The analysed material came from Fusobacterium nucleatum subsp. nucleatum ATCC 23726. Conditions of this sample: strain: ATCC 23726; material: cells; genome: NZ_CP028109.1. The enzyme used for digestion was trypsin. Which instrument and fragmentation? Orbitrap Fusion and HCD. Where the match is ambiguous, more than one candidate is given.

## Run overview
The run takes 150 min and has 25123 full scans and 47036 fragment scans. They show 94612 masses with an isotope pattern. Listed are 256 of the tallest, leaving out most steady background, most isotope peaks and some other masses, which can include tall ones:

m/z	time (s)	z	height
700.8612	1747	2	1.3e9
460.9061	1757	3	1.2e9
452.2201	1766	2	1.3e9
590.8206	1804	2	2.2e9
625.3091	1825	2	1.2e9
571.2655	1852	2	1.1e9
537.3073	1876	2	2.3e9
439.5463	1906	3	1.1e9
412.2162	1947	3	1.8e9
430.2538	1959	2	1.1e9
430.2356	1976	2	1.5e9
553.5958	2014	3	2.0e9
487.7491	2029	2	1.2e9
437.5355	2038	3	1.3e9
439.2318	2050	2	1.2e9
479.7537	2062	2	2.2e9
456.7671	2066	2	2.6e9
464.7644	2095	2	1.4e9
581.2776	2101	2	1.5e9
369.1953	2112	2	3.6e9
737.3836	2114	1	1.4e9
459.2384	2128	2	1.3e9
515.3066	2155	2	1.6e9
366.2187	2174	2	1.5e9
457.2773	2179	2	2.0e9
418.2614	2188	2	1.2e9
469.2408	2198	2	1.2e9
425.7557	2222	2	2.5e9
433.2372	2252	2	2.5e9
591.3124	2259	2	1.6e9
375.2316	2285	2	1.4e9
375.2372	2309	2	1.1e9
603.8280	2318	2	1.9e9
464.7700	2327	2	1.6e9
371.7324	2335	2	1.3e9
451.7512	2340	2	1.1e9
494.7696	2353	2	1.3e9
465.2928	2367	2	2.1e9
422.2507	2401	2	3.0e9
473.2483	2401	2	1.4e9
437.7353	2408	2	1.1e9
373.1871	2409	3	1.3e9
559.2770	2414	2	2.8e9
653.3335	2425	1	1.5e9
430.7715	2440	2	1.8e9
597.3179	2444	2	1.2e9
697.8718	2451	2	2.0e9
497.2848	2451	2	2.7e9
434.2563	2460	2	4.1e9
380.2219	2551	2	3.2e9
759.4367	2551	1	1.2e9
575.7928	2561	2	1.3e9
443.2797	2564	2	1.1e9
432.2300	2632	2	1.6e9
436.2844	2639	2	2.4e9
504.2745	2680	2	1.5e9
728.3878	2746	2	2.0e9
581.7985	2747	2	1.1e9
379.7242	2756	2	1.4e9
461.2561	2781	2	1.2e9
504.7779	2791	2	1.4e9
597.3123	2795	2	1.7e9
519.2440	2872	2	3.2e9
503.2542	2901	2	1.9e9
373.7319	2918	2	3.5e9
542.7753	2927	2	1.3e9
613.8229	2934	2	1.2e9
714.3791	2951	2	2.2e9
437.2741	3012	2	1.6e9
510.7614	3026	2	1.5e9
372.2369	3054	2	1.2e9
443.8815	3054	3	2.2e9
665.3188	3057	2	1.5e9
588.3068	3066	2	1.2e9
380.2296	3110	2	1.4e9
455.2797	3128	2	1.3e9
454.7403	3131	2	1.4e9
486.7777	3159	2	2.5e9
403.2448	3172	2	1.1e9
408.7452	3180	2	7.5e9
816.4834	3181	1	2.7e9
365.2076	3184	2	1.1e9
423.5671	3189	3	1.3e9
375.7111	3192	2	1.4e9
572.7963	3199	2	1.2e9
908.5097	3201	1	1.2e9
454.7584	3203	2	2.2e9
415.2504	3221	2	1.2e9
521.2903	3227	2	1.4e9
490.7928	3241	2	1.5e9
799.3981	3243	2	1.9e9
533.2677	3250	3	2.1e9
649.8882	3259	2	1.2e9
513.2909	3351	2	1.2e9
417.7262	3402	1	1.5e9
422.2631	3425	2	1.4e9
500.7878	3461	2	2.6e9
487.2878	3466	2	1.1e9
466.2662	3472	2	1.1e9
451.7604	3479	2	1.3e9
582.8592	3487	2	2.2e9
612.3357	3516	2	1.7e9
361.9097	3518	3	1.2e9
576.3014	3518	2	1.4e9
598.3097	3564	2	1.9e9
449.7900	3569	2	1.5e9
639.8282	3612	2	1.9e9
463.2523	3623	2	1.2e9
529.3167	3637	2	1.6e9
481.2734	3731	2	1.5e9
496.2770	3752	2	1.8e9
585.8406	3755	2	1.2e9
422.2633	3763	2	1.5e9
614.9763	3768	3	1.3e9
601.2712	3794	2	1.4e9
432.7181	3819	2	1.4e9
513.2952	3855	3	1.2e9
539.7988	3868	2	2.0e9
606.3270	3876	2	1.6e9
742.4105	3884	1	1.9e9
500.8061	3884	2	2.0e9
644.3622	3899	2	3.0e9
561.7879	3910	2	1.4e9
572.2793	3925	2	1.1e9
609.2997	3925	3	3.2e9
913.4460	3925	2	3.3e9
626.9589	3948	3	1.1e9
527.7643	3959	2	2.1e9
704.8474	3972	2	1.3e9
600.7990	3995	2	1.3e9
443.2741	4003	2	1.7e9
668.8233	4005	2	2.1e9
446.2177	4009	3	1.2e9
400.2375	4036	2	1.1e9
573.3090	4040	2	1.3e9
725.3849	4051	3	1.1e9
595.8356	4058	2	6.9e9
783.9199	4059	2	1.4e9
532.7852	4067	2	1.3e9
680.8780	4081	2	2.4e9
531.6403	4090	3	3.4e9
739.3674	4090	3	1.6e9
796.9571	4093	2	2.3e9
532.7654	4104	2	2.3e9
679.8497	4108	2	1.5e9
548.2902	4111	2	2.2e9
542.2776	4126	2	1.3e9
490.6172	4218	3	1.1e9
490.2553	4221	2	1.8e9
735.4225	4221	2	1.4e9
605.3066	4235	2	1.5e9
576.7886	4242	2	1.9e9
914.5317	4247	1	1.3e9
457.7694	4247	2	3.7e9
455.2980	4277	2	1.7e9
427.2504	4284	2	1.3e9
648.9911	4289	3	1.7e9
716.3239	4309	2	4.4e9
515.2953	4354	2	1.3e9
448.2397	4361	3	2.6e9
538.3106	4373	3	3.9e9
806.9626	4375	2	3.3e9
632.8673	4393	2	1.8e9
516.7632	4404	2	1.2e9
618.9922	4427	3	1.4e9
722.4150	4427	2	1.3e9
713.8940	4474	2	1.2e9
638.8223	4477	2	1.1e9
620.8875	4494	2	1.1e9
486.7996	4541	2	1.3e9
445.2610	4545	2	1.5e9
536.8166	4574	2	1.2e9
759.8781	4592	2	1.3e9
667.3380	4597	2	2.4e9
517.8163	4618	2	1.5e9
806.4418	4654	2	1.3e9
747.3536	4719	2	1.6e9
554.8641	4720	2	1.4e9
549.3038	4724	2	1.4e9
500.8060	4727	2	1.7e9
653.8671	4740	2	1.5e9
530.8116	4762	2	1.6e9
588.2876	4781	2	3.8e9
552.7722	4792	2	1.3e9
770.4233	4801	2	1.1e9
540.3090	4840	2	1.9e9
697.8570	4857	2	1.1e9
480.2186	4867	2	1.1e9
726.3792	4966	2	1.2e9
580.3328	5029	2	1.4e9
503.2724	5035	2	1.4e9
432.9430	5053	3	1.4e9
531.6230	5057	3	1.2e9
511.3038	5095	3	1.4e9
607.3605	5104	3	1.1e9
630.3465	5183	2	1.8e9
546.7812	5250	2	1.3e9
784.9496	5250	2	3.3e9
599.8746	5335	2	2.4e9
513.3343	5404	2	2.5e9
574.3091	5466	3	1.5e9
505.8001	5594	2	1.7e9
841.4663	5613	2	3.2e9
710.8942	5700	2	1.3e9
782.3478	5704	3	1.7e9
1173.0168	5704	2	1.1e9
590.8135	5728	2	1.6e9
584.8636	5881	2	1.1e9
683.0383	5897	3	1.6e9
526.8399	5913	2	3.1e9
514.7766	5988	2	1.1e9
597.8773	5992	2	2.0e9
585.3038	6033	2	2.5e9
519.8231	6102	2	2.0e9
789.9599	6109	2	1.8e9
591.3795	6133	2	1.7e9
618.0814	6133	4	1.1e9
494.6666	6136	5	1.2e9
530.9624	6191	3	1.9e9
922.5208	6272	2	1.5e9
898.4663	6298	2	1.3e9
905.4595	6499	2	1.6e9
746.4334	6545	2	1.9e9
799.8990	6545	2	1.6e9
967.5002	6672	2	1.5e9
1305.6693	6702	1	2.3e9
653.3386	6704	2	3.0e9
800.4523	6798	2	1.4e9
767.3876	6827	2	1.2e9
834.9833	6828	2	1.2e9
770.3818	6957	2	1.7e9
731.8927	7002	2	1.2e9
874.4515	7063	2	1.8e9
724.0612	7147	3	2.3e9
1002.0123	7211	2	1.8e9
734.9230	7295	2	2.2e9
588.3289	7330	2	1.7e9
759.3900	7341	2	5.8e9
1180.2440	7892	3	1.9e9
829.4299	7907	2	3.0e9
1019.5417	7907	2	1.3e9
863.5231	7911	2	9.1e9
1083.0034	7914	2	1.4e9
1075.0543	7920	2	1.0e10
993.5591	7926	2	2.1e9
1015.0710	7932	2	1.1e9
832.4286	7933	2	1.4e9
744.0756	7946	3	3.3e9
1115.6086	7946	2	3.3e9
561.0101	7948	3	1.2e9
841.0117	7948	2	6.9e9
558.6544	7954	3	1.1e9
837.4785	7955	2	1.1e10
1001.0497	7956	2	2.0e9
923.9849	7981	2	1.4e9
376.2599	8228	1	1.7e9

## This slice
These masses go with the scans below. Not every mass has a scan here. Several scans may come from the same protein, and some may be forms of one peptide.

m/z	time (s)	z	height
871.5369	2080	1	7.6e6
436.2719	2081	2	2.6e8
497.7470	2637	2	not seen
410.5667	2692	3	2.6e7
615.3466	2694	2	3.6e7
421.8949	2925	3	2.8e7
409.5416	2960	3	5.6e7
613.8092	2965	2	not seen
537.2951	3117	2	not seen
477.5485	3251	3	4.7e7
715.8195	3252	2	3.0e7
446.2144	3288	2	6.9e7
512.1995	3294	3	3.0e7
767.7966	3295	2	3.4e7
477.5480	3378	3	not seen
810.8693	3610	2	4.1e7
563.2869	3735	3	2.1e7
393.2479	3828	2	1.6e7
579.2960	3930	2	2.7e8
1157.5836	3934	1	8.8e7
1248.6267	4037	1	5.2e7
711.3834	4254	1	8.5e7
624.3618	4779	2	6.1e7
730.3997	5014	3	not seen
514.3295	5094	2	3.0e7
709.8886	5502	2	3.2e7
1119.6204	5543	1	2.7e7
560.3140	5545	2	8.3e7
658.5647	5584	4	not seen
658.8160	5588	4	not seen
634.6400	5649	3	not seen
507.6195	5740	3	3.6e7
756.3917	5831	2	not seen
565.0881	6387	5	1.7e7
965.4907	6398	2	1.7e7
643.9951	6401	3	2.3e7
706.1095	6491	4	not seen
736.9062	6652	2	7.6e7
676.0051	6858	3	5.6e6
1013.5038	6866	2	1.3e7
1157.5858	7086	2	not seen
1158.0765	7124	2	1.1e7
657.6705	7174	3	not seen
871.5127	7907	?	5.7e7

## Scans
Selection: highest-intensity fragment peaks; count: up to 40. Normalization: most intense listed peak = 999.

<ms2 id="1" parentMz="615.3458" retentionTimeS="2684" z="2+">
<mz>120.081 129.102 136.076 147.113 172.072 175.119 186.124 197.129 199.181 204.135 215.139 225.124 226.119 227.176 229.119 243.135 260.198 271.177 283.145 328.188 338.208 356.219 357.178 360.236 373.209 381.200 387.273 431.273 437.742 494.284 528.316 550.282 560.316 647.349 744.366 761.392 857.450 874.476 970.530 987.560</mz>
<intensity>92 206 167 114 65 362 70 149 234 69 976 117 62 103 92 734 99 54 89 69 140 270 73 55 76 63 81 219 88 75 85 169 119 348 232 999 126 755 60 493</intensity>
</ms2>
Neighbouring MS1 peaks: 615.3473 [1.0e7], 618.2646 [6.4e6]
Annotation: 175.12 (y1), 186.12 (int. GK), 199.18 (int. IL-CO), 215.14 (a2), 225.12 (b2-H2O), 227.18 (int. IL), 243.14 (b2), 338.21 (b3-H2O), 356.22 (b3), 360.24 (y3), 381.20 (y7^2), 431.27 (y4), 437.74 (y8^2), 494.28 (y9^2), 560.32 (y5), 647.35 (y6), 744.37 (y7-NH3), 761.39 (y7), 857.45 (y8-NH3), 874.48 (y8), 970.53 (y9-NH3), 987.56 (y9)
Sequence: EILLNSEAGKR - almost certain, 99%
Source protein: Uncharacterized protein (HMPREF0397_0705, D5RBX0)

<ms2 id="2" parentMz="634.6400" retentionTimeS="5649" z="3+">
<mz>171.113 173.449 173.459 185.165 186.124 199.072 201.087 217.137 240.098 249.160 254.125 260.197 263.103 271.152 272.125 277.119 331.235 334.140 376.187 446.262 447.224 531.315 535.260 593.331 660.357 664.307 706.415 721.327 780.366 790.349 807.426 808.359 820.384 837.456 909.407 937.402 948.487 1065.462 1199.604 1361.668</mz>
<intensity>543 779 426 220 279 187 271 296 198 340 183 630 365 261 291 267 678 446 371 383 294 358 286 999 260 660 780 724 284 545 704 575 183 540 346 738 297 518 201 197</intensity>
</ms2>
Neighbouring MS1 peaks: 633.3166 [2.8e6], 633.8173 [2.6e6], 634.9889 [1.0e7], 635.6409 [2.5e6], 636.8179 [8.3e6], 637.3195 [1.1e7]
Annotation: 254.13 (b2-NH3), 260.20 (y2), 263.10 (int. FD), 271.15 (b2), 331.24 (y3), 334.14 (int. FDA), 376.19 (int. IFD), 446.26 (y4), 447.22 (int. IFDA), 535.26 (b4), 593.33 (y5), 664.31 (b5), 706.42 (y6), 721.33 (b6), 780.37 (a7), 790.35 (b7-H2O), 808.36 (b7), 837.46 (y7), 909.41 (a8), 937.40 (b8), 948.49 (y8-NH3), 1065.46 (b9)
Sequence: NRYTEGSEQMIFDALK - almost certain, 99%
Source protein: Glutamate--tRNA ligase (gltX, Q8RDZ8)
Probably mixed in: VAADGKYDYIFEAEALK (3+), giving 171.11 (b2), 531.32 (y5), 660.36 (y6), 807.43 (y7), 820.38 (b8), 1361.67 (y11)

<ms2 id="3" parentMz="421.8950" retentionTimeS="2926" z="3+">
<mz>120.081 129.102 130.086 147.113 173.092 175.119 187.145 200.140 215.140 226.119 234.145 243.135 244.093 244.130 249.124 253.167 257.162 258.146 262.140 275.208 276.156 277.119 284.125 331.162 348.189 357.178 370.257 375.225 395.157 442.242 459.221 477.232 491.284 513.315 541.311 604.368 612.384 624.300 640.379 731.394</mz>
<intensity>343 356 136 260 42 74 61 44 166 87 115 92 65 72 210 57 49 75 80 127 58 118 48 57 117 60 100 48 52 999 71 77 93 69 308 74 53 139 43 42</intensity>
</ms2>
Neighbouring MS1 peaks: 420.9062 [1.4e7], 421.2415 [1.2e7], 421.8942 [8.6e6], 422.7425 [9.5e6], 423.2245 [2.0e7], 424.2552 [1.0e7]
Annotation: 120.08 (F immonium), 129.10 (y1-H2O), 130.09 (y1-NH3), 147.11 (y1), 234.15 (y2), 244.09 (int. EN), 249.12 (int. FE-CO), 253.17 (b2-NH3), 277.12 (int. FE), 331.16 (y3-NH3), 348.19 (y3), 442.24 (b4), 459.22 (y4-H2O), 477.23 (y4), 513.32 (a5), 541.31 (b5), 612.38 (a6), 624.30 (y5), 640.38 (b6)
Sequence: LRGDVVFENSK - almost certain, 99%
Source protein: Glutamate--tRNA ligase (gltX, Q8RDZ8)

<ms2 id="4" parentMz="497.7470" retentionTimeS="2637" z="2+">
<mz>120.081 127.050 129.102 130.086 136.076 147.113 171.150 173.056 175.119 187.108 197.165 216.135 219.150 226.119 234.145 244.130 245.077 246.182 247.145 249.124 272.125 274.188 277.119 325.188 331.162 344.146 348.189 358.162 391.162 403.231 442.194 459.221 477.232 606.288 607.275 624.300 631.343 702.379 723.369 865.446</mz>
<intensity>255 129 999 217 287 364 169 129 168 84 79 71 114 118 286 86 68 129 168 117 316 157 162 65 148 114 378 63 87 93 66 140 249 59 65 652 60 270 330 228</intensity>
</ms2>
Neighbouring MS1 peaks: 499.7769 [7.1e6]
Compared with scan 3, this peptide measures about 269.18 Da lighter. Shared peaks include that scan's y1, y2, y3, y4 and y5. Shifted by that mass: scan 3's b4 to 173.06 (b2 here), b5 to 272.13 (b3 here).
Annotation: 120.08 (F immonium), 129.10 (y1-H2O), 130.09 (y1-NH3), 147.11 (y1), 173.06 (b2), 216.14 (y2-H2O), 219.15 (int. VF-CO), 234.15 (y2), 244.13 (a3), 247.15 (int. VF), 249.12 (int. FE-CO), 272.13 (b3), 277.12 (int. FE), 331.16 (y3-NH3), 348.19 (y3), 391.16 (int. FEN), 459.22 (y4-H2O), 477.23 (y4), 606.29 (y5-H2O), 607.28 (y5-NH3), 624.30 (y5), 723.37 (y6)
Sequence: GDVVFENSK - almost certain, 99%
Source protein: Glutamate--tRNA ligase (gltX, Q8RDZ8)

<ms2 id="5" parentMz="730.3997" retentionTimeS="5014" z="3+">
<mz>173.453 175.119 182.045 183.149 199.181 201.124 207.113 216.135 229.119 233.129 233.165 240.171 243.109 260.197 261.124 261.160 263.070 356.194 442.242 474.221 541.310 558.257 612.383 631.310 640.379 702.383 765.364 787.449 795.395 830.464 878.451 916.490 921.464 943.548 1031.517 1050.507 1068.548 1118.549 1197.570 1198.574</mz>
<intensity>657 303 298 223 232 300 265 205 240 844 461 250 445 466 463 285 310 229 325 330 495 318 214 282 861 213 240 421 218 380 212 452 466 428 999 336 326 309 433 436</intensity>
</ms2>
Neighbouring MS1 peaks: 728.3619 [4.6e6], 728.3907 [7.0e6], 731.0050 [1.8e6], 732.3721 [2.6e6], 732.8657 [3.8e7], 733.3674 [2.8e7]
Compared with scan 3, the neutral mass is about 925.51 Da heavier. Recurring here: scan 3's b4, b5 and b6.
Annotation: 260.20 (y2), 442.24 (b4), 541.31 (b5), 612.38 (a6), 640.38 (b6), 787.45 (b7), 795.40 (b14^2), 830.46 (y7), 916.49 (b8), 943.55 (y8), 1031.52 (b9), 1118.55 (b10)
Sequence: LRGDVVFEN[Deamidated]SKIDDQVLLK - almost certain, 99%
Source protein: Glutamate--tRNA ligase (gltX, Q8RDZ8)

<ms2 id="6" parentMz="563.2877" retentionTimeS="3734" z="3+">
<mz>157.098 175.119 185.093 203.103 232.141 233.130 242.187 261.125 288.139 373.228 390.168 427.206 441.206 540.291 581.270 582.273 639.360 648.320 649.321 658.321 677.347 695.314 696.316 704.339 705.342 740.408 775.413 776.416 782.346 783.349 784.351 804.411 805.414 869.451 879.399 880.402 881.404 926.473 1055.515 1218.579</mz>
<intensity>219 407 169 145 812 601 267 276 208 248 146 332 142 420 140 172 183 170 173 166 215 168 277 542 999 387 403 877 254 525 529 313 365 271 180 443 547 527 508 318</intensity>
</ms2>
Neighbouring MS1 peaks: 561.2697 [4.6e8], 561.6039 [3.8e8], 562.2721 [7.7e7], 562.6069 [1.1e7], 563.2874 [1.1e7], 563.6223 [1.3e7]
Annotation: 175.12 (y1), 242.19 (b2), 373.23 (b3), 390.17 (int. PYE), 427.21 (y3), 540.29 (y4), 639.36 (y5), 658.32 (y11^2), 740.41 (y6), 869.45 (y7), 926.47 (y8), 1055.52 (y9), 1218.58 (y10)
Sequence: LKMPYEGETVIHDR - almost certain, 99%
Source protein: Glutamate--tRNA ligase (gltX, Q8RDZ8)

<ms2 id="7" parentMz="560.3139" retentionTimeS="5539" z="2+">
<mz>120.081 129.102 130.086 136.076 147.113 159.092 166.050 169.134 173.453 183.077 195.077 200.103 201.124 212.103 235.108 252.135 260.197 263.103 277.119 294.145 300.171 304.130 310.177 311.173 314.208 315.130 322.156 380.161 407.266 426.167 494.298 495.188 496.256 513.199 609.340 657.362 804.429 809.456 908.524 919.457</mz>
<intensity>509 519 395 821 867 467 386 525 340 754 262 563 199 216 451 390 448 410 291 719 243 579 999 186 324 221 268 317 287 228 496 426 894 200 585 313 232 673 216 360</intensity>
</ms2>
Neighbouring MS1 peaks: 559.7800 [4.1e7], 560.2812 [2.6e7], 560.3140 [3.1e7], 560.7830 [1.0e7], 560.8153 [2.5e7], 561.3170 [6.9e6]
Annotation: 129.10 (y1-H2O), 130.09 (y1-NH3), 136.08 (Y immonium), 147.11 (y1), 159.09 (W immonium), 195.08 (b2-NH3), 201.12 (int. SL), 212.10 (b2), 294.15 (b3-NH3), 300.17 (int. IW), 310.18 (y2), 311.17 (b3), 314.21 (int. SLI), 496.26 (y3), 609.34 (y4), 809.46 (y6), 908.52 (y7)
Sequence: NPVSLIWYK - almost certain, 99%
Source protein: Glutamate--tRNA ligase (gltX, Q8RDZ8)
Probably mixed in: AQDFYSFLK (2+), giving 200.10 (b2), 260.20 (y2), 315.13 (b3), 407.27 (y3), 494.30 (y4), 657.36 (y5), 804.43 (y6), 919.46 (y7)

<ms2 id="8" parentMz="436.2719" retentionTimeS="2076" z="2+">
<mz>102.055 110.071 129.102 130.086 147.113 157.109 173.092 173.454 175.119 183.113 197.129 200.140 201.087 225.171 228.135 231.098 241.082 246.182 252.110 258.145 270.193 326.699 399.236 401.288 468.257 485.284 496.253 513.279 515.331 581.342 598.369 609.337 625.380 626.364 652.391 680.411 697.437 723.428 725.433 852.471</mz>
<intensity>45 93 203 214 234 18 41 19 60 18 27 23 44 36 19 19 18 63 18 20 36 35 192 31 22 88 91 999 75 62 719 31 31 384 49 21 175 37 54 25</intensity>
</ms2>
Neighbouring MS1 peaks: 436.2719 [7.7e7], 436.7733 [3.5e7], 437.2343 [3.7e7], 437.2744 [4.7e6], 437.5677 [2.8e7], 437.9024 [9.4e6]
Annotation: 102.06 (E immonium), 129.10 (y1-H2O), 130.09 (y1-NH3), 147.11 (y1), 228.14 (int. NI), 246.18 (y2), 270.19 (b2), 399.24 (b3), 485.28 (a4), 496.25 (b4-NH3), 513.28 (b4), 598.37 (a5), 609.34 (b5-NH3), 626.36 (b5), 697.44 (a6), 725.43 (b6)
Sequence: RIENIVK - almost certain, 99%
Source protein: a variant or close relative of Glutamate--tRNA ligase (gltX, Q8RDZ8)
Probably mixed in: KAEEEAHNLIR (3+), giving 175.12 (y1), 200.14 (b2), 401.29 (y3), 515.33 (y4), 652.39 (y5), 723.43 (y6), 852.47 (y7)

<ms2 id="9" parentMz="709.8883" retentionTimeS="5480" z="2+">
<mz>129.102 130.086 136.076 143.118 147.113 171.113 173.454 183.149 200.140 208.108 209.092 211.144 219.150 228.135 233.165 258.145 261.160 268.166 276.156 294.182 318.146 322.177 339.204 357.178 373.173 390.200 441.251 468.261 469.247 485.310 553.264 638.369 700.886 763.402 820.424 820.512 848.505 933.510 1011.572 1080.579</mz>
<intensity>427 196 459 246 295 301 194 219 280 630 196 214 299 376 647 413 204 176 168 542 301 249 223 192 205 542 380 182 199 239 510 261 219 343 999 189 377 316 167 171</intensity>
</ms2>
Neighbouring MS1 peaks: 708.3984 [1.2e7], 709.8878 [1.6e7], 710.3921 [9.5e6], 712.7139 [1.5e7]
Annotation: 129.10 (y1-H2O), 130.09 (y1-NH3), 136.08 (Y immonium), 143.12 (int. IG-CO), 147.11 (y1), 171.11 (int. IG), 183.15 (int. PI-CO), 208.11 (b2-H2O), 209.09 (b2-NH3), 211.14 (int. PI), 233.17 (int. IF-CO), 258.15 (y2-H2O), 261.16 (int. IF), 268.17 (int. IGP), 276.16 (y2), 322.18 (b3-NH3), 339.20 (b3), 373.17 (y3-NH3), 390.20 (y3), 468.26 (b4-H2O), 469.25 (b4-NH3), 553.26 (y4), 638.37 (b6-H2O), 700.89 (parent-H2O^2), 763.40 (y6), 820.42 (y7), 848.51 (b8-H2O), 933.51 (y8), 1011.57 (b9-H2O), 1080.58 (y9)
Sequence: QPIFIGPLYNEK - almost certain, 99%
Source protein: Uncharacterized protein (HMPREF0397_0705, D5RBX0)

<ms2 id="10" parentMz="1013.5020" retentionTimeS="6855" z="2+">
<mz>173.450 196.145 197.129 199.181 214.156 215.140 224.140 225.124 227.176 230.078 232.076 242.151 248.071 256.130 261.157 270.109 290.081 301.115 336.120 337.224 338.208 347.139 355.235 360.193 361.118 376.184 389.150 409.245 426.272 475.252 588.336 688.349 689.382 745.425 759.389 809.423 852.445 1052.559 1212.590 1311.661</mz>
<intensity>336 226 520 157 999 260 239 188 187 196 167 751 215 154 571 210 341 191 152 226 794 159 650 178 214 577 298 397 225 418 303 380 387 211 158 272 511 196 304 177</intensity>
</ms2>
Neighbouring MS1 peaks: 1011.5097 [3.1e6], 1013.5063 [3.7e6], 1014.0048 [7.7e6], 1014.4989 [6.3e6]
Annotation: 197.13 (int. TL-H2O), 199.18 (int. LL-CO), 214.16 (a2), 215.14 (int. TL), 224.14 (b2-H2O), 225.12 (b2-NH3), 227.18 (int. LL), 230.08 (int. DN), 232.08 (int. AC[Carbamidomethyl]), 242.15 (b2), 248.07 (int. C[Carbamidomethyl]S), 261.16 (y2), 290.08 (int. C[Carbamidomethyl]E), 337.22 (b3-H2O), 338.21 (b3-NH3), 347.14 (int. VC[Carbamidomethyl]S), 355.24 (b3), 361.12 (int. AC[Carbamidomethyl]E), 376.18 (y3), 389.15 (int. C[Carbamidomethyl]EV), 409.25 (b4-NH3), 426.27 (b4), 475.25 (y4), 588.34 (y5), 689.38 (y6), 852.45 (y7), 1052.56 (y9), 1212.59 (y10), 1311.66 (y11)
Sequence: QLLAC[Carbamidomethyl]EVC[Carbamidomethyl]SIYTLVDNK - almost certain, 99%
Source protein: Uncharacterized protein (HMPREF0397_0705, D5RBX0)

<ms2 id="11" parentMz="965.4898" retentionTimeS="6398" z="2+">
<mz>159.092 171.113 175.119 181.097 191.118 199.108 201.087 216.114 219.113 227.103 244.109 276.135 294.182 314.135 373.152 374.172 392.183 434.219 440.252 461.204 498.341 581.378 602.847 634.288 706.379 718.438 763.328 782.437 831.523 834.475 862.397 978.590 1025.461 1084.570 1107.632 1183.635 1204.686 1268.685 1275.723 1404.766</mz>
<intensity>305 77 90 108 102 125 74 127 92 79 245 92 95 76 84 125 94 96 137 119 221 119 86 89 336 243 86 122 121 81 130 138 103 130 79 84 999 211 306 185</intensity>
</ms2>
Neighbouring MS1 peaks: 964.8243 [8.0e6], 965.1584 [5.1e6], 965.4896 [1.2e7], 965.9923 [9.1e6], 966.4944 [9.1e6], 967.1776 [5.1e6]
Annotation: 159.09 (W immonium), 175.12 (y1), 191.12 (a2), 219.11 (b2), 276.14 (b3), 373.15 (int. GWE), 374.17 (int. PEF), 498.34 (y4), 581.38 (y5-CH4SO), 718.44 (y6-CH4SO), 782.44 (y6), 831.52 (y7-CH4SO), 978.59 (y8-CH4SO), 1107.63 (y9-CH4SO), 1204.69 (y10-CH4SO), 1268.69 (y10), 1275.72 (y11-CH4SO), 1404.77 (y12-CH4SO)
Sequence: AFGWEAPEFIHM[Oxidation]PLLR - highly likely, 90%
Source protein: Glutamate--tRNA ligase (gltX, Q8RDZ8)

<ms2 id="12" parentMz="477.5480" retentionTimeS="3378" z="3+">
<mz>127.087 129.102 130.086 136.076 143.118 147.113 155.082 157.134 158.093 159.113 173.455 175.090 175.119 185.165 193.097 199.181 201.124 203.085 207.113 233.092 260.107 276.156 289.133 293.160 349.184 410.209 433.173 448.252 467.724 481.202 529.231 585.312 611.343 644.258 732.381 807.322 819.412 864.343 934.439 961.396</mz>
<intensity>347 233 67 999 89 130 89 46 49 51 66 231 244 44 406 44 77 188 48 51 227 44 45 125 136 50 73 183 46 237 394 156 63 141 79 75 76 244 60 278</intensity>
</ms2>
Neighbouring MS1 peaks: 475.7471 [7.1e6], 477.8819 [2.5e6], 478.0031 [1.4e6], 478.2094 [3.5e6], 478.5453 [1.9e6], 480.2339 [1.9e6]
Annotation: 127.09 (int. PG-CO), 136.08 (Y immonium), 155.08 (int. PG), 158.09 (y1-NH3), 175.09 (a2), 175.12 (y1), 203.09 (b2), 260.11 (b3), 433.17 (int. PGYD), 481.20 (y8^2), 529.23 (y4), 644.26 (y5), 807.32 (y6), 864.34 (y7), 961.40 (y8)
Sequence: AMGLPPGYDGHC[Carbamidomethyl]R - almost certain, 99%
Source protein: Glutamate--tRNA ligase (gltX, Q8RDZ8)
Probably mixed in: GYYDNSFHVSSR (3+), giving 349.18 (y3), 448.25 (y4), 585.31 (y5), 732.38 (y6), 819.41 (y7)

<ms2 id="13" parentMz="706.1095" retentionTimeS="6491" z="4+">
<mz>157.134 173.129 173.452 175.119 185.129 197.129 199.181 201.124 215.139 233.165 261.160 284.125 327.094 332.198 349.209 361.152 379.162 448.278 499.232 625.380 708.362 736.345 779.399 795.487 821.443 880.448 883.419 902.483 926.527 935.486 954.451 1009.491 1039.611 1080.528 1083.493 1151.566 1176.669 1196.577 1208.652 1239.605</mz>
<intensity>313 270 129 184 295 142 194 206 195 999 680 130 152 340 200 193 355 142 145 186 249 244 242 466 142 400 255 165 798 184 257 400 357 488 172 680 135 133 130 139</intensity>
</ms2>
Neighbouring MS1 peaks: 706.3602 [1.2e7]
Annotation: 175.12 (y1), 499.23 (int. PTYH), 625.38 (y5), 795.49 (y7), 902.48 (y16^2), 926.53 (y8), 1039.61 (y9), 1176.67 (y10)
Sequence: ADGYPTYHLANIVDDHLMGITHVIR - highly likely, 90%
Source protein: Glutamate--tRNA ligase (gltX, Q8RDZ8)
Probably mixed in: LFAAETAMEVTTK (2+), giving 261.16 (b2), 332.20 (b3), 349.21 (y3), 448.28 (y4), 708.36 (y6), 779.40 (y7), 880.45 (y8), 1009.49 (y9), 1080.53 (y10), 1151.57 (y11)

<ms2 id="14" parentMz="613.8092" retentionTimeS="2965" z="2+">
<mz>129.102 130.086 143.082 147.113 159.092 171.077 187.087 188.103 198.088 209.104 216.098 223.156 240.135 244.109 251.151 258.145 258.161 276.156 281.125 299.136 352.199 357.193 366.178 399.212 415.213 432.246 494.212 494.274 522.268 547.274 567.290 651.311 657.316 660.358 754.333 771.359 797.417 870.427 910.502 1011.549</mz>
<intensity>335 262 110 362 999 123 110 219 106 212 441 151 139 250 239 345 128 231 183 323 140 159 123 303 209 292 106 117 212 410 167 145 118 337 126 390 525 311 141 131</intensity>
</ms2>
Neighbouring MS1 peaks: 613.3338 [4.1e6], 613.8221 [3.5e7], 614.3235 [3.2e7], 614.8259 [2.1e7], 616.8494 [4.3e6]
Annotation: 129.10 (y1-H2O), 130.09 (y1-NH3), 147.11 (y1), 159.09 (W immonium), 357.19 (b3), 415.21 (y3), 494.21 (int. NNQH), 657.32 (y5), 754.33 (y6-NH3), 771.36 (y6), 870.43 (y7)
Sequence: LGWVNNQHMK - almost certain, 99%
Source protein: Glutamate--tRNA ligase (gltX, Q8RDZ8)

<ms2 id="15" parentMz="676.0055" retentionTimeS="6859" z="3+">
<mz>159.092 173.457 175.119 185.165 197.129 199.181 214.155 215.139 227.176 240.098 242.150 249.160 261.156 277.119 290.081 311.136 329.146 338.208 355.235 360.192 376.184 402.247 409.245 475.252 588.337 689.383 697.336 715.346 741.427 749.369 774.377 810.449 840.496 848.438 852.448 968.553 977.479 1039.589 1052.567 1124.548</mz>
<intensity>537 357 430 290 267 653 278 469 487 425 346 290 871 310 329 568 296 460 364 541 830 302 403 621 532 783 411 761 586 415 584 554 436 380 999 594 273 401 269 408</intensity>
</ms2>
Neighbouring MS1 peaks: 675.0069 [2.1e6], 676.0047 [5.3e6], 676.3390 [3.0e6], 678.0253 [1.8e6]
The same neutral mass as scan 10, in a different charge state and at about the same time. The peaks in common include scan 10's b3, y2, y3, y4, y5, y6, y7 and y9.
Annotation: 197.13 (int. TL-H2O), 199.18 (int. LL-CO), 214.16 (a2), 215.14 (int. TL), 227.18 (int. LL), 242.15 (b2), 261.16 (y2), 290.08 (int. C[Carbamidomethyl]E), 329.15 (int. VDN), 338.21 (b3-NH3), 355.24 (b3), 376.18 (y3), 409.25 (b4-NH3), 475.25 (y4), 588.34 (y5), 689.38 (y6), 697.34 (b6-H2O), 715.35 (b6), 852.45 (y7), 1052.57 (y9)
Sequence: QLLAC[Carbamidomethyl]EVC[Carbamidomethyl]SIYTLVDNK - almost certain, 99%
Source protein: Uncharacterized protein (HMPREF0397_0705, D5RBX0)

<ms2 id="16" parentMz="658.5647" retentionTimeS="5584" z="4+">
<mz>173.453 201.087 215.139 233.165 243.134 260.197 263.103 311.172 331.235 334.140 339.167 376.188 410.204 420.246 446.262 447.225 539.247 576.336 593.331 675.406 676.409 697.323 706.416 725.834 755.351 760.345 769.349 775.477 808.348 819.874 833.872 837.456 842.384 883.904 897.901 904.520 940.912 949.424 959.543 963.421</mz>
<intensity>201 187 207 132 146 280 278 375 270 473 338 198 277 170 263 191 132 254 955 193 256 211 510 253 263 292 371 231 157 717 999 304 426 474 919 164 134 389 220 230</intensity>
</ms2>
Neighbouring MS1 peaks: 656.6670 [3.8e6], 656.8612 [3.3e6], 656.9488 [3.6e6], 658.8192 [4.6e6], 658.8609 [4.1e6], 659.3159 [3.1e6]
Against scan 2, the neutral mass is about 729.33 Da heavier. Shared peaks include scan 2's y2, y3, y4, y5, y6 and y7.
Annotation: 215.14 (a2), 243.13 (b2), 260.20 (y2), 263.10 (int. FD), 331.24 (y3), 334.14 (int. FDA), 376.19 (int. IFD), 446.26 (y4), 447.23 (int. IFDA), 593.33 (y5), 697.32 (b11^2), 706.42 (y6), 725.83 (b12^2), 760.35 (b13-H2O^2), 769.35 (b13^2), 833.87 (b14^2), 837.46 (y7), 897.90 (b15^2), 963.42 (b16^2)
Sequence: IEDTDRNRYTEGSEQMIFDALK - almost certain, 99%
Source protein: Glutamate--tRNA ligase (gltX, Q8RDZ8)

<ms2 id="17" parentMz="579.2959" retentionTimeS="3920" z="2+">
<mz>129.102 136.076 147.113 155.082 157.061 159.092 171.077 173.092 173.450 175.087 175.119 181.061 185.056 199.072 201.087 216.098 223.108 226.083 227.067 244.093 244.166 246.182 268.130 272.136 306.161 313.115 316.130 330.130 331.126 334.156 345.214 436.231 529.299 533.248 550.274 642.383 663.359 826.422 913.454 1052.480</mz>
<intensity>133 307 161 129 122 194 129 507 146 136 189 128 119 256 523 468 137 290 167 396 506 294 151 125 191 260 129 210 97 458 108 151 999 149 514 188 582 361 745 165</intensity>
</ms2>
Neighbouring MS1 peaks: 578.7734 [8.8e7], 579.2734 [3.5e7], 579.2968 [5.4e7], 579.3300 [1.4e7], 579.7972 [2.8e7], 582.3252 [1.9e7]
Annotation: 129.10 (y1-H2O), 147.11 (y1), 159.09 (W immonium), 173.09 (a2), 201.09 (b2), 244.17 (y2), 330.13 (b3), 345.21 (y3), 529.30 (y5), 642.38 (y6)
Sequence: AEEWIPSTPK - almost certain, 99%
Source protein: Glutamate--tRNA ligase (gltX, Q8RDZ8)
Probably mixed in: NESYLNFNR (2+), giving 175.12 (y1), 244.09 (b2), 331.13 (b3), 436.23 (y3), 550.27 (y4), 663.36 (y5), 826.42 (y6), 913.45 (y7)

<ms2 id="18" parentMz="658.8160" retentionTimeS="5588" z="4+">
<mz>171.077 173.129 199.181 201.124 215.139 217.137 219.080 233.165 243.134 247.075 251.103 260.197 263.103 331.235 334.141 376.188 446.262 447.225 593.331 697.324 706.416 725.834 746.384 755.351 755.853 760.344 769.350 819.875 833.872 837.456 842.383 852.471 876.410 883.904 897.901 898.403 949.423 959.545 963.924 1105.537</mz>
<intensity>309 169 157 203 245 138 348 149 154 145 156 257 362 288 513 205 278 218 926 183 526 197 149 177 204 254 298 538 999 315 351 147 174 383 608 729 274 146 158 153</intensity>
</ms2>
Annotation: 215.14 (a2), 243.13 (b2), 260.20 (y2), 263.10 (int. FD), 331.24 (y3), 334.14 (int. FDA), 376.19 (int. IFD), 446.26 (y4), 447.23 (int. IFDA), 593.33 (y5), 697.32 (b11^2), 706.42 (y6), 725.83 (b12^2), 760.34 (b13-H2O^2), 769.35 (b13^2), 833.87 (b14^2), 837.46 (y7), 897.90 (b15^2), 898.40 (b15^2 M+1)
Sequence: IEDTDRNRYTEGSEQMIFDALK via the M+1 peak - almost certain, 99%
Source protein: Glutamate--tRNA ligase (gltX, Q8RDZ8)

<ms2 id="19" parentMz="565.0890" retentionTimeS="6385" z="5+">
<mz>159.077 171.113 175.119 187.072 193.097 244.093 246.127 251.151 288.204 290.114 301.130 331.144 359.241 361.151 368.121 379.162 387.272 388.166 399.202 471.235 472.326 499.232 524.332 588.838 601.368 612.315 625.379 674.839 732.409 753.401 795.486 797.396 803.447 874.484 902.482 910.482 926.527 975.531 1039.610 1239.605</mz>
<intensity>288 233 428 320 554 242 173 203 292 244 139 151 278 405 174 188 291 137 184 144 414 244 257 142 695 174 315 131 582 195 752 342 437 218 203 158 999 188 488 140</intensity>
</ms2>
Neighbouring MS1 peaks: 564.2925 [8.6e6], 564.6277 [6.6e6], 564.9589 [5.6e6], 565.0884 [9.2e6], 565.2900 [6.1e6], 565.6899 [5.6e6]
The same neutral mass as scan 13, at another charge, but 2 min earlier. Recurring here: that scan's y1, y5, y7, y8, y9 and y16^2.
Annotation: 159.08 (a2), 175.12 (y1), 187.07 (b2), 244.09 (b3), 251.15 (int. HL), 288.20 (y2), 301.13 (int. YH), 368.12 (int. DDH), 387.27 (y3), 499.23 (int. PTYH), 524.33 (y4), 588.84 (y10^2), 612.32 (int. PTYHL), 625.38 (y5), 753.40 (y13^2), 795.49 (y7), 902.48 (y16^2), 926.53 (y8), 1039.61 (y9)
Sequence: ADGYPTYHLANIVDDHLMGITHVIR - almost certain, 99%
Source protein: Glutamate--tRNA ligase (gltX, Q8RDZ8)
Probably mixed in: AVC[Carbamidomethyl]LNSATAAMELALR (3+), giving 171.11 (b2), 331.14 (b3), 359.24 (y3), 472.33 (y4), 601.37 (y5), 732.41 (y6), 803.45 (y7), 874.48 (y8), 975.53 (y9)

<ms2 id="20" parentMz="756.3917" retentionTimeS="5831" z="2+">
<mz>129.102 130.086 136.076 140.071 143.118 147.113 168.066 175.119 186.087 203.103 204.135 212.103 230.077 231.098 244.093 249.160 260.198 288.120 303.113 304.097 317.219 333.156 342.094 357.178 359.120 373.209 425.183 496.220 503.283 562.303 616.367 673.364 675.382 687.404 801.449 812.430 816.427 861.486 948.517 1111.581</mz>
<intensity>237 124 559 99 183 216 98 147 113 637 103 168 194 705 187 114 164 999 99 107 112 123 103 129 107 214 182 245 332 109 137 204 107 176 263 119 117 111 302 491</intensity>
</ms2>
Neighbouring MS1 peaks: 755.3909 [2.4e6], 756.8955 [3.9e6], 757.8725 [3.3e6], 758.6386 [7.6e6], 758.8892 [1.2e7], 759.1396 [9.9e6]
Annotation: 129.10 (y1-H2O), 130.09 (y1-NH3), 136.08 (Y immonium), 147.11 (y1), 186.09 (int. NA), 203.10 (a2), 231.10 (b2), 244.09 (int. NE), 260.20 (y2), 288.12 (b3), 333.16 (int. FNA), 357.18 (int. INE), 425.18 (int. YFN), 496.22 (int. YFNA), 503.28 (y4), 616.37 (y5), 687.40 (y6), 801.45 (y7), 948.52 (y8), 1111.58 (y9)
Sequence: TEGIYFNAINELK - almost certain, 99%
Source protein: Abortive phage resistance protein (HMPREF0397_1666, D5REN1)

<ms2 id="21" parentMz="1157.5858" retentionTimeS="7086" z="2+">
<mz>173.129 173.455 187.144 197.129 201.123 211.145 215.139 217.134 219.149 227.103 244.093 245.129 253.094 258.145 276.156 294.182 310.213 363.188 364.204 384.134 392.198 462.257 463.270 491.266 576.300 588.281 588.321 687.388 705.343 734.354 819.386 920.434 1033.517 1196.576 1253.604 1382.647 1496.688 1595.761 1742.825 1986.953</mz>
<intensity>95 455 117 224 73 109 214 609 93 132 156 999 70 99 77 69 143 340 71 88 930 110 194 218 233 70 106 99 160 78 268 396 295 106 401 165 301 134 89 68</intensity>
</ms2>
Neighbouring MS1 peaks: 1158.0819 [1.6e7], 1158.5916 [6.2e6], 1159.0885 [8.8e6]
Annotation: 187.14 (a2), 197.13 (b2-H2O), 211.15 (int. IP), 215.14 (b2), 217.13 (int. PF-CO), 244.09 (int. NE), 245.13 (int. PF), 258.15 (y2-H2O), 276.16 (y2), 310.21 (b3-H2O), 363.19 (y3), 392.20 (int. PFF), 462.26 (y4), 491.27 (int. PFFV), 576.30 (y5), 705.34 (y6), 734.35 (int. PFFVNE), 819.39 (y7), 920.43 (y8), 1033.52 (y9), 1196.58 (y10), 1253.60 (y11), 1382.65 (y12), 1496.69 (y13), 1595.76 (y14), 1742.83 (y15), 1986.95 (y17)
Sequence: LTIPFFVNEGYLTNENVSEK - almost certain, 99%
Source protein: Glutamate--tRNA ligase (gltX, Q8RDZ8)

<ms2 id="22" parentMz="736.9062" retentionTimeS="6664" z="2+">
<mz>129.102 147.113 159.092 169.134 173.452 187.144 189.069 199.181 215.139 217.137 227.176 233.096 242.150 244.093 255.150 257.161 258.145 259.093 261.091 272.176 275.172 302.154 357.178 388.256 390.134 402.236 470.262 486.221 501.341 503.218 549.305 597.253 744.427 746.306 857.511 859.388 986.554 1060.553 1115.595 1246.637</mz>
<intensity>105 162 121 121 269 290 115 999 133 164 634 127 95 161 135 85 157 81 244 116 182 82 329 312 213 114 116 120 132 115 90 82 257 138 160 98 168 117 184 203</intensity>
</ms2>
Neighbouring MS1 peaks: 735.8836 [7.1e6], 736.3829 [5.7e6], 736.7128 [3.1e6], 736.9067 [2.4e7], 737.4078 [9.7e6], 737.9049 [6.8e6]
Annotation: 129.10 (y1-H2O), 147.11 (y1), 199.18 (a2), 227.18 (b2), 233.10 (int. ME-CO), 242.15 (int. LQ), 244.09 (int. NE), 257.16 (y2-H2O), 258.15 (y2-NH3), 259.09 (int. EE), 261.09 (int. ME), 275.17 (y2), 357.18 (int. EIN), 388.26 (y3), 390.13 (int. MEE), 470.26 (int. INEI), 486.22 (int. EEIN), 501.34 (y4), 503.22 (int. LMEE), 744.43 (y6), 857.51 (y7), 986.55 (y8), 1115.60 (y9), 1246.64 (y10)
Sequence: ILMEEINEILQK - almost certain, 99%
Source protein: Uncharacterized protein (HMPREF0397_0705, D5RBX0)

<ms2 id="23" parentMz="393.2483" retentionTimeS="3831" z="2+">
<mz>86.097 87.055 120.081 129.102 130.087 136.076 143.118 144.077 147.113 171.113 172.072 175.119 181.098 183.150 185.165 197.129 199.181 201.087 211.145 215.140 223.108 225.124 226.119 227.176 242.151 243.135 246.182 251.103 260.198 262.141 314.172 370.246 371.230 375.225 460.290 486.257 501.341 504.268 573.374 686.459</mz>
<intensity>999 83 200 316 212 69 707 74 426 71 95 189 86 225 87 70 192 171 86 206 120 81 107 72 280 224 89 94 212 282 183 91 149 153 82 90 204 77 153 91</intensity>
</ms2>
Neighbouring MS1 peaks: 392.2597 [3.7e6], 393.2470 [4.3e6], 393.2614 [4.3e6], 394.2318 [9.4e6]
Annotation: 86.10 (L/I immonium), 87.06 (a1), 129.10 (y1-H2O), 130.09 (y1-NH3), 144.08 (a2), 147.11 (y1), 172.07 (b2), 260.20 (y2), 370.25 (y3-H2O), 371.23 (y3-NH3), 501.34 (y4)
Sequence: NGLLQLK - almost certain, 98%
Source protein: Uncharacterized protein (HMPREF0397_0705, D5RBX0)

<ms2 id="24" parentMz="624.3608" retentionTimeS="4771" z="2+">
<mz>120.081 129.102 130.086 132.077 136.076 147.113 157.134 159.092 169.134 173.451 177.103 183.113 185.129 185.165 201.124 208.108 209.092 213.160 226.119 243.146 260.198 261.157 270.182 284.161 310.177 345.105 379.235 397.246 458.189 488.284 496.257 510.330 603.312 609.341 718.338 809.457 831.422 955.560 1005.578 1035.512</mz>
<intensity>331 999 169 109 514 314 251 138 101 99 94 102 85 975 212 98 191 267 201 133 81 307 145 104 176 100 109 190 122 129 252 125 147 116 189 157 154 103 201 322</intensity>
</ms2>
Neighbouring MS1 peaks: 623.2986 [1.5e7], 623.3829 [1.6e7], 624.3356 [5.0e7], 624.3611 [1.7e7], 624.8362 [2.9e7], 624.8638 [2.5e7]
Against scan 7, this peptide measures about 128.09 Da heavier. Recurring here: scan 7's y1, y2, y3, y4 and y6.
Annotation: 129.10 (y1-H2O), 130.09 (y1-NH3), 136.08 (Y immonium), 147.11 (y1), 159.09 (W immonium), 226.12 (b2-NH3), 243.15 (b2), 284.16 (int. PVS), 310.18 (y2), 397.25 (int. PVSL), 496.26 (y3), 510.33 (int. PVSLI), 609.34 (y4), 809.46 (y6), 1005.58 (y8)
Sequence: KNPVSLIWYK - almost certain, 99%
Source protein: Glutamate--tRNA ligase (gltX, Q8RDZ8)

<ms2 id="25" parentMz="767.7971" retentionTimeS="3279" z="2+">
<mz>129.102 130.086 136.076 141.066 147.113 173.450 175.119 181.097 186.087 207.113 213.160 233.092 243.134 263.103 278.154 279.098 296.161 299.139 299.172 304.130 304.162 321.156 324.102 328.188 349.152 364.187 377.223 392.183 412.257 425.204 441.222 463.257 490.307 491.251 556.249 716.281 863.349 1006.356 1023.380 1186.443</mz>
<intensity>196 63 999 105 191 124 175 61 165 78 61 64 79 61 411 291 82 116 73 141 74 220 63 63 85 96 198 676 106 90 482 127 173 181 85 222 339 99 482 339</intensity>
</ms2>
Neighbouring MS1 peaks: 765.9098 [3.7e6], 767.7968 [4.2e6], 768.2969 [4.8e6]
Annotation: 136.08 (Y immonium), 175.12 (y1), 186.09 (b3), 304.16 (y2), 321.16 (a4), 324.10 (int. YC[Carbamidomethyl]), 349.15 (b4), 441.22 (y3), 556.25 (y4), 716.28 (y5), 863.35 (y6), 1006.36 (y7-NH3), 1023.38 (y7), 1186.44 (y8)
Sequence: GGAYYC[Carbamidomethyl]FC[Carbamidomethyl]DHER - almost certain, 99%
Source protein: Glutamate--tRNA ligase (gltX, Q8RDZ8)

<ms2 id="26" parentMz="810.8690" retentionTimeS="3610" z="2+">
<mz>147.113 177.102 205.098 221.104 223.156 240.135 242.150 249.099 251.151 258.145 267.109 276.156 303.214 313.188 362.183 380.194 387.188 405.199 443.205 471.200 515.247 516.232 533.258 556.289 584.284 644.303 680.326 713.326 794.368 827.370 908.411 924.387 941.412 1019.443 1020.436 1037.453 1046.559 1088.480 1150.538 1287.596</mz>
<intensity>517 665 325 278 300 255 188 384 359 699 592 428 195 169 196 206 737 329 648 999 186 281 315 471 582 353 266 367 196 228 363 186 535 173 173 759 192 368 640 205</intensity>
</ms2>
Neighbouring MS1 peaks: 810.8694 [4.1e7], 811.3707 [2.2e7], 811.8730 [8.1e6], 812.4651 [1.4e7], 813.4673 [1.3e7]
Annotation: 147.11 (y1), 177.10 (a2), 205.10 (b2), 223.16 (int. HL-CO), 249.10 (int. EH-H2O), 251.15 (int. HL), 258.15 (y2-H2O), 267.11 (int. EH), 276.16 (y2), 362.18 (int. EHL-H2O), 380.19 (int. EHL), 387.19 (y3-H2O), 405.20 (y3), 443.21 (a4), 471.20 (b4), 515.25 (y4-H2O), 516.23 (y4-NH3), 533.26 (y4), 556.29 (a5), 584.28 (b5), 644.30 (y10^2), 680.33 (y5), 713.33 (b6), 794.37 (y6), 827.37 (b7), 908.41 (y7), 924.39 (b8-NH3), 941.41 (b8), 1019.44 (y8-H2O), 1020.44 (y8-NH3), 1037.45 (y8), 1088.48 (b9), 1150.54 (y9), 1287.60 (y10)
Sequence: GFEHLENNFQEEK - almost certain, 99%
Source protein: Uncharacterized protein (HMPREF0397_0705, D5RBX0)

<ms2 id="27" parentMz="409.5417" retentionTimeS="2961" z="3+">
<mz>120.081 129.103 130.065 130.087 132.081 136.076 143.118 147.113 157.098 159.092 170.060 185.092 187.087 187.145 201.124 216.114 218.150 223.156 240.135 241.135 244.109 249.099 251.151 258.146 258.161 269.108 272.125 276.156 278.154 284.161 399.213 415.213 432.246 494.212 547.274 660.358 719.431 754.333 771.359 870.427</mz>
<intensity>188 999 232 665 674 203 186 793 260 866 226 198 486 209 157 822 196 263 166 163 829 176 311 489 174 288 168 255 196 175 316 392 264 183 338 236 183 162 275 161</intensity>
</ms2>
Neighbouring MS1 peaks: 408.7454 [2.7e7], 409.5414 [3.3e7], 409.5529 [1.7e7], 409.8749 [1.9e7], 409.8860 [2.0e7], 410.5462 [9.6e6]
The same neutral mass as scan 14, at another charge and at about the same time. The peaks in common include scan 14's y1, y3, y6 and y7.
Annotation: 129.10 (y1-H2O), 130.09 (y1-NH3), 143.12 (a2), 147.11 (y1), 159.09 (W immonium), 278.15 (y2), 415.21 (y3), 494.21 (int. NNQH), 754.33 (y6-NH3), 771.36 (y6), 870.43 (y7)
Sequence: LGWVNNQHMK - almost certain, 99%
Source protein: Glutamate--tRNA ligase (gltX, Q8RDZ8)

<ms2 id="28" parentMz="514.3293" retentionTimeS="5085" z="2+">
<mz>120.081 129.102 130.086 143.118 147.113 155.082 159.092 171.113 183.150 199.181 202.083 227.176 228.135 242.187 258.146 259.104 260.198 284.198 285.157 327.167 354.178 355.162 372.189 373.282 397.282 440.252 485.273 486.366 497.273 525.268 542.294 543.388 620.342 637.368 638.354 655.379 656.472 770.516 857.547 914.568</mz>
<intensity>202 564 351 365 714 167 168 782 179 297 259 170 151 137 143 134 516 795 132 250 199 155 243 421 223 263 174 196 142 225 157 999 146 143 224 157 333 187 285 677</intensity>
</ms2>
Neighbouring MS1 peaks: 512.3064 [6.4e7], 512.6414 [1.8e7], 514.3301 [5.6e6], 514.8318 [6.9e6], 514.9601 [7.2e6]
Annotation: 129.10 (y1-H2O), 130.09 (y1-NH3), 143.12 (a2), 147.11 (y1), 171.11 (b2), 199.18 (int. LL-CO), 202.08 (int. SN), 227.18 (int. LL), 228.14 (int. NI), 242.19 (y2-H2O), 258.15 (b3), 259.10 (int. GSN), 260.20 (y2), 284.20 (int. IGL), 285.16 (int. NIG), 354.18 (b4-H2O), 355.16 (b4-NH3), 372.19 (b4), 373.28 (y3), 397.28 (int. IGLL), 485.27 (b5), 486.37 (y4), 525.27 (b6-NH3), 542.29 (b6), 543.39 (y5), 637.37 (b7-H2O), 638.35 (b7-NH3), 655.38 (b7), 656.47 (y6), 770.52 (y7), 857.55 (y8), 914.57 (y9)
Sequence: LGSNIGLLIK - almost certain, 99%
Source protein: Abortive phage resistance protein (HMPREF0397_1666, D5REN1)

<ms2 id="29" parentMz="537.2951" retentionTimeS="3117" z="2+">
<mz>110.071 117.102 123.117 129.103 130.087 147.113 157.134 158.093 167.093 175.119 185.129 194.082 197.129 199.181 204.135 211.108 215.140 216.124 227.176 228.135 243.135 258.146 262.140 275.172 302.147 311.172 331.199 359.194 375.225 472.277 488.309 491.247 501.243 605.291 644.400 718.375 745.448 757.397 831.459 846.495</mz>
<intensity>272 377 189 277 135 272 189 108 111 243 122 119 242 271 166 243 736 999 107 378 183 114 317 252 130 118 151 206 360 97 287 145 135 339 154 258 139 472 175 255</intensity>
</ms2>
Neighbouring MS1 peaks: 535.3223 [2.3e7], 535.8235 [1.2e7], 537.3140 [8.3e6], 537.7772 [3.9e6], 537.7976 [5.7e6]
Against scan 1, the neutral mass is about 156.10 Da lighter. Shared peaks include scan 1's b2. Shifted by that mass: scan 1's y3 to 204.14 (y2 here), y4 to 275.17 (y3 here), y6 to 491.25 (y5 here), y7 to 605.29 (y6 here), y8 to 718.38 (y7 here).
Annotation: 129.10 (y1-H2O), 130.09 (y1-NH3), 147.11 (y1), 204.14 (y2), 215.14 (a2), 243.14 (b2), 258.15 (y3-NH3), 275.17 (y3), 491.25 (y5), 605.29 (y6), 718.38 (y7), 831.46 (y8)
Sequence: EILLNSEAGK - almost certain, 99%
Source protein: Uncharacterized protein (HMPREF0397_0705, D5RBX0)

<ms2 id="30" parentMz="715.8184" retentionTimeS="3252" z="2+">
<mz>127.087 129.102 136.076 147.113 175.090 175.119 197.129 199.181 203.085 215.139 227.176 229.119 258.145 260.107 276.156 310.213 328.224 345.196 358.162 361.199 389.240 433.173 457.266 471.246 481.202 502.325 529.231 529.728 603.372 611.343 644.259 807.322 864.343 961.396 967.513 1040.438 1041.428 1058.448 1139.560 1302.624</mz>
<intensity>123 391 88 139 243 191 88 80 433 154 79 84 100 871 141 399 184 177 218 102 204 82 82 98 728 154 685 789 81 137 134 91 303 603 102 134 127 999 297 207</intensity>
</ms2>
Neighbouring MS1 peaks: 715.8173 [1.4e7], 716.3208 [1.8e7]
The same neutral mass as scan 12, in a different charge state, but 2 min earlier. Shared peaks include scan 12's b3, y1, y4, y5, y6, y7, y8 and y8^2.
Annotation: 136.08 (Y immonium), 175.09 (a2), 175.12 (y1), 203.09 (b2), 260.11 (b3), 433.17 (int. PGYD), 481.20 (y8^2), 529.23 (y4), 529.73 (y9^2), 644.26 (y5), 807.32 (y6), 864.34 (y7), 961.40 (y8), 1040.44 (y9-H2O), 1041.43 (y9-NH3), 1058.45 (y9)
Sequence: AMGLPPGYDGHC[Carbamidomethyl]R - almost certain, 99%
Source protein: Glutamate--tRNA ligase (gltX, Q8RDZ8)

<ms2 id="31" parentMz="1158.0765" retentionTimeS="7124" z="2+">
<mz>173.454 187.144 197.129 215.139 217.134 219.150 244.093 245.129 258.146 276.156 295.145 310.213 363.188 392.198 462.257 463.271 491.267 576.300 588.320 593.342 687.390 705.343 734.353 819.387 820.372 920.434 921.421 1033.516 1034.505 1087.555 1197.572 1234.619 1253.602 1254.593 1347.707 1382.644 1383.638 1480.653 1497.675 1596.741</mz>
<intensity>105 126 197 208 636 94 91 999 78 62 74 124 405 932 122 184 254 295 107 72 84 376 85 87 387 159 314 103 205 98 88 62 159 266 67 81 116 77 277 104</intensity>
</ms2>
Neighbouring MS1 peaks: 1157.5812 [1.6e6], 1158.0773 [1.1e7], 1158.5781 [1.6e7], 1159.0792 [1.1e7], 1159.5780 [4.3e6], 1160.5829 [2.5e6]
Relative to scan 21, this peptide measures about 0.98 Da heavier. Recurring here: scan 21's b2, y2, y3, y4, y5 and y6. Moved by the same mass: that scan's y7 to 820.37, y8 to 921.42, y9 to 1034.51, y10 to 1197.57, y11 to 1254.59.
Annotation: 187.14 (a2), 197.13 (b2-H2O), 215.14 (b2), 217.13 (int. PF-CO), 244.09 (int. NE), 245.13 (int. PF), 258.15 (y2-H2O), 276.16 (y2), 295.15 (int. FF), 310.21 (b3-H2O), 363.19 (y3), 392.20 (int. PFF), 462.26 (y4), 491.27 (int. PFFV), 576.30 (y5), 705.34 (y6), 734.35 (int. PFFVNE), 820.37 (y7), 921.42 (y8), 1034.51 (y9), 1197.57 (y10), 1254.59 (y11), 1383.64 (y12), 1480.65 (y13-NH3), 1497.68 (y13), 1596.74 (y14)
Sequence: LTIPFFVNEGYLTN[Deamidated]ENVSEK - highly likely, 95%
Source protein: Glutamate--tRNA ligase (gltX, Q8RDZ8)

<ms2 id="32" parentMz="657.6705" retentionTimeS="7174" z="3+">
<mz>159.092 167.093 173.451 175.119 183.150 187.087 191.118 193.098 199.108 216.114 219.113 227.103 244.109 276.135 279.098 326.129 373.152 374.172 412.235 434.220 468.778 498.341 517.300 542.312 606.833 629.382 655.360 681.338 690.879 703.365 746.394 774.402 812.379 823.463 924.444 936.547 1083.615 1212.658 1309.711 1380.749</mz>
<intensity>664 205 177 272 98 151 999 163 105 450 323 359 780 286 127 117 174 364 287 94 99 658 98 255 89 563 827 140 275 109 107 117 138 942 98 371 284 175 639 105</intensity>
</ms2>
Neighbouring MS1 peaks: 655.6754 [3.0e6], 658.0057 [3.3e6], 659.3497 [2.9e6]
Against scan 11, this peptide measures about 41.02 Da heavier. Shared peaks include that scan's b2, b3, y1 and y4. Moved by the same mass: scan 11's y6 to 823.46, y10 to 1309.71.
Annotation: 159.09 (W immonium), 175.12 (y1), 191.12 (a2), 199.11 (int. PE-CO), 216.11 (int. GW-CO), 219.11 (b2), 227.10 (int. PE), 244.11 (int. GW), 276.14 (b3), 326.13 (int. H[Carbamidomethyl]M), 373.15 (int. GWE), 374.17 (int. PEF), 412.24 (y6^2), 468.78 (y7^2), 498.34 (y4), 542.31 (y8^2), 606.83 (y9^2), 629.38 (y5), 655.36 (y10^2), 681.34 (int. PEFIH[Carbamidomethyl]), 690.88 (y11^2), 746.39 (y12-H2O^2), 812.38 (int. PEFIH[Carbamidomethyl]M), 823.46 (y6), 936.55 (y7), 1083.62 (y8), 1212.66 (y9), 1309.71 (y10), 1380.75 (y11)
Sequence: AFGWEAPEFIH[Carbamidomethyl]MPLLR - highly likely, 90%
Source protein: Glutamate--tRNA ligase (gltX, Q8RDZ8)

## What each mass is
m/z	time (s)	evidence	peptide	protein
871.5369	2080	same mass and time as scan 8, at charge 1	RIENIVK	a variant or close relative of gltX
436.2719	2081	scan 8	RIENIVK	a variant or close relative of gltX
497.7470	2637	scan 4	GDVVFENSK	gltX
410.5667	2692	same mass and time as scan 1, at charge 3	EILLNSEAGKR	Uncharacterized protein (D5RBX0)
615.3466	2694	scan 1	EILLNSEAGKR	Uncharacterized protein (D5RBX0)
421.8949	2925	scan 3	LRGDVVFENSK	gltX
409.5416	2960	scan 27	LGWVNNQHMK	gltX
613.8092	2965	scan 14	LGWVNNQHMK	gltX
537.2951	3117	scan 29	EILLNSEAGK	Uncharacterized protein (D5RBX0)
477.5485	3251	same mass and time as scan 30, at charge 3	AMGLPPGYDGHC[Carbamidomethyl]R	gltX
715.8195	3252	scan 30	AMGLPPGYDGHC[Carbamidomethyl]R	gltX
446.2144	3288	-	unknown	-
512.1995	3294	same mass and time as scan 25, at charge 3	GGAYYC[Carbamidomethyl]FC[Carbamidomethyl]DHER	gltX
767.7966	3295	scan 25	GGAYYC[Carbamidomethyl]FC[Carbamidomethyl]DHER	gltX
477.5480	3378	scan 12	AMGLPPGYDGHC[Carbamidomethyl]R	gltX
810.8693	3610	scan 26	GFEHLENNFQEEK	Uncharacterized protein (D5RBX0)
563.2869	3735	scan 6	LKMPYEGETVIHDR	gltX
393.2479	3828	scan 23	NGLLQLK	Uncharacterized protein (D5RBX0)
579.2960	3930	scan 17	AEEWIPSTPK	gltX
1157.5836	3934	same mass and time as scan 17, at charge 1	AEEWIPSTPK	gltX
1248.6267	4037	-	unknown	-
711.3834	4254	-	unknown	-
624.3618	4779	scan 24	KNPVSLIWYK	gltX
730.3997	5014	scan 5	LRGDVVFEN[Deamidated]SKIDDQVLLK	gltX
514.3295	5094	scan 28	LGSNIGLLIK	Abortive phage resistance protein (D5REN1)
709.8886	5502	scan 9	QPIFIGPLYNEK	Uncharacterized protein (D5RBX0)
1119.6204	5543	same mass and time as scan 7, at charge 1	NPVSLIWYK	gltX
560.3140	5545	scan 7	NPVSLIWYK	gltX
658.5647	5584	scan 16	IEDTDRNRYTEGSEQMIFDALK	gltX
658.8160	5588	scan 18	IEDTDRNRYTEGSEQMIFDALK via the M+1 peak	gltX
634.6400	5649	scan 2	NRYTEGSEQMIFDALK	gltX
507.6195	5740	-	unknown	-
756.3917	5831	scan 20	TEGIYFNAINELK	Abortive phage resistance protein (D5REN1)
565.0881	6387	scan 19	ADGYPTYHLANIVDDHLMGITHVIR	gltX
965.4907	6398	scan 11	AFGWEAPEFIHM[Oxidation]PLLR	gltX
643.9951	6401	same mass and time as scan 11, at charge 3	AFGWEAPEFIHM[Oxidation]PLLR	gltX
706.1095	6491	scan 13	ADGYPTYHLANIVDDHLMGITHVIR	gltX
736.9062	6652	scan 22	ILMEEINEILQK	Uncharacterized protein (D5RBX0)
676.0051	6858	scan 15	QLLAC[Carbamidomethyl]EVC[Carbamidomethyl]SIYTLVDNK	Uncharacterized protein (D5RBX0)
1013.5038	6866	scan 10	QLLAC[Carbamidomethyl]EVC[Carbamidomethyl]SIYTLVDNK	Uncharacterized protein (D5RBX0)
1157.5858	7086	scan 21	LTIPFFVNEGYLTNENVSEK	gltX
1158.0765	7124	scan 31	LTIPFFVNEGYLTN[Deamidated]ENVSEK	gltX
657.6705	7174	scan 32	AFGWEAPEFIH[Carbamidomethyl]MPLLR	gltX
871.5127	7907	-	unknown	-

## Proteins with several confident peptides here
- Scans 1, 9, 10, 15, 22, 23, 26 and 29: 7 peptides of Uncharacterized protein (HMPREF0397_0705, D5RBX0). These scans cover residues 118-130, 162-168, 182-198, 213-223, 244-255 and 281-292 of its 295 residues.
- Scans 2, 3, 4, 5, 6, 7, 8, 11, 12, 13, 14, 16, 17, 18, 19, 21, 24, 25, 27, 30, 31 and 32: 16 peptides of Glutamate--tRNA ligase (gltX, Q8RDZ8) or of its close relatives.
- Scans 20 and 28: 2 peptides of Abortive phage resistance protein (HMPREF0397_1666, D5REN1). These scans cover residues 32-44 and 300-309 of its 314 residues.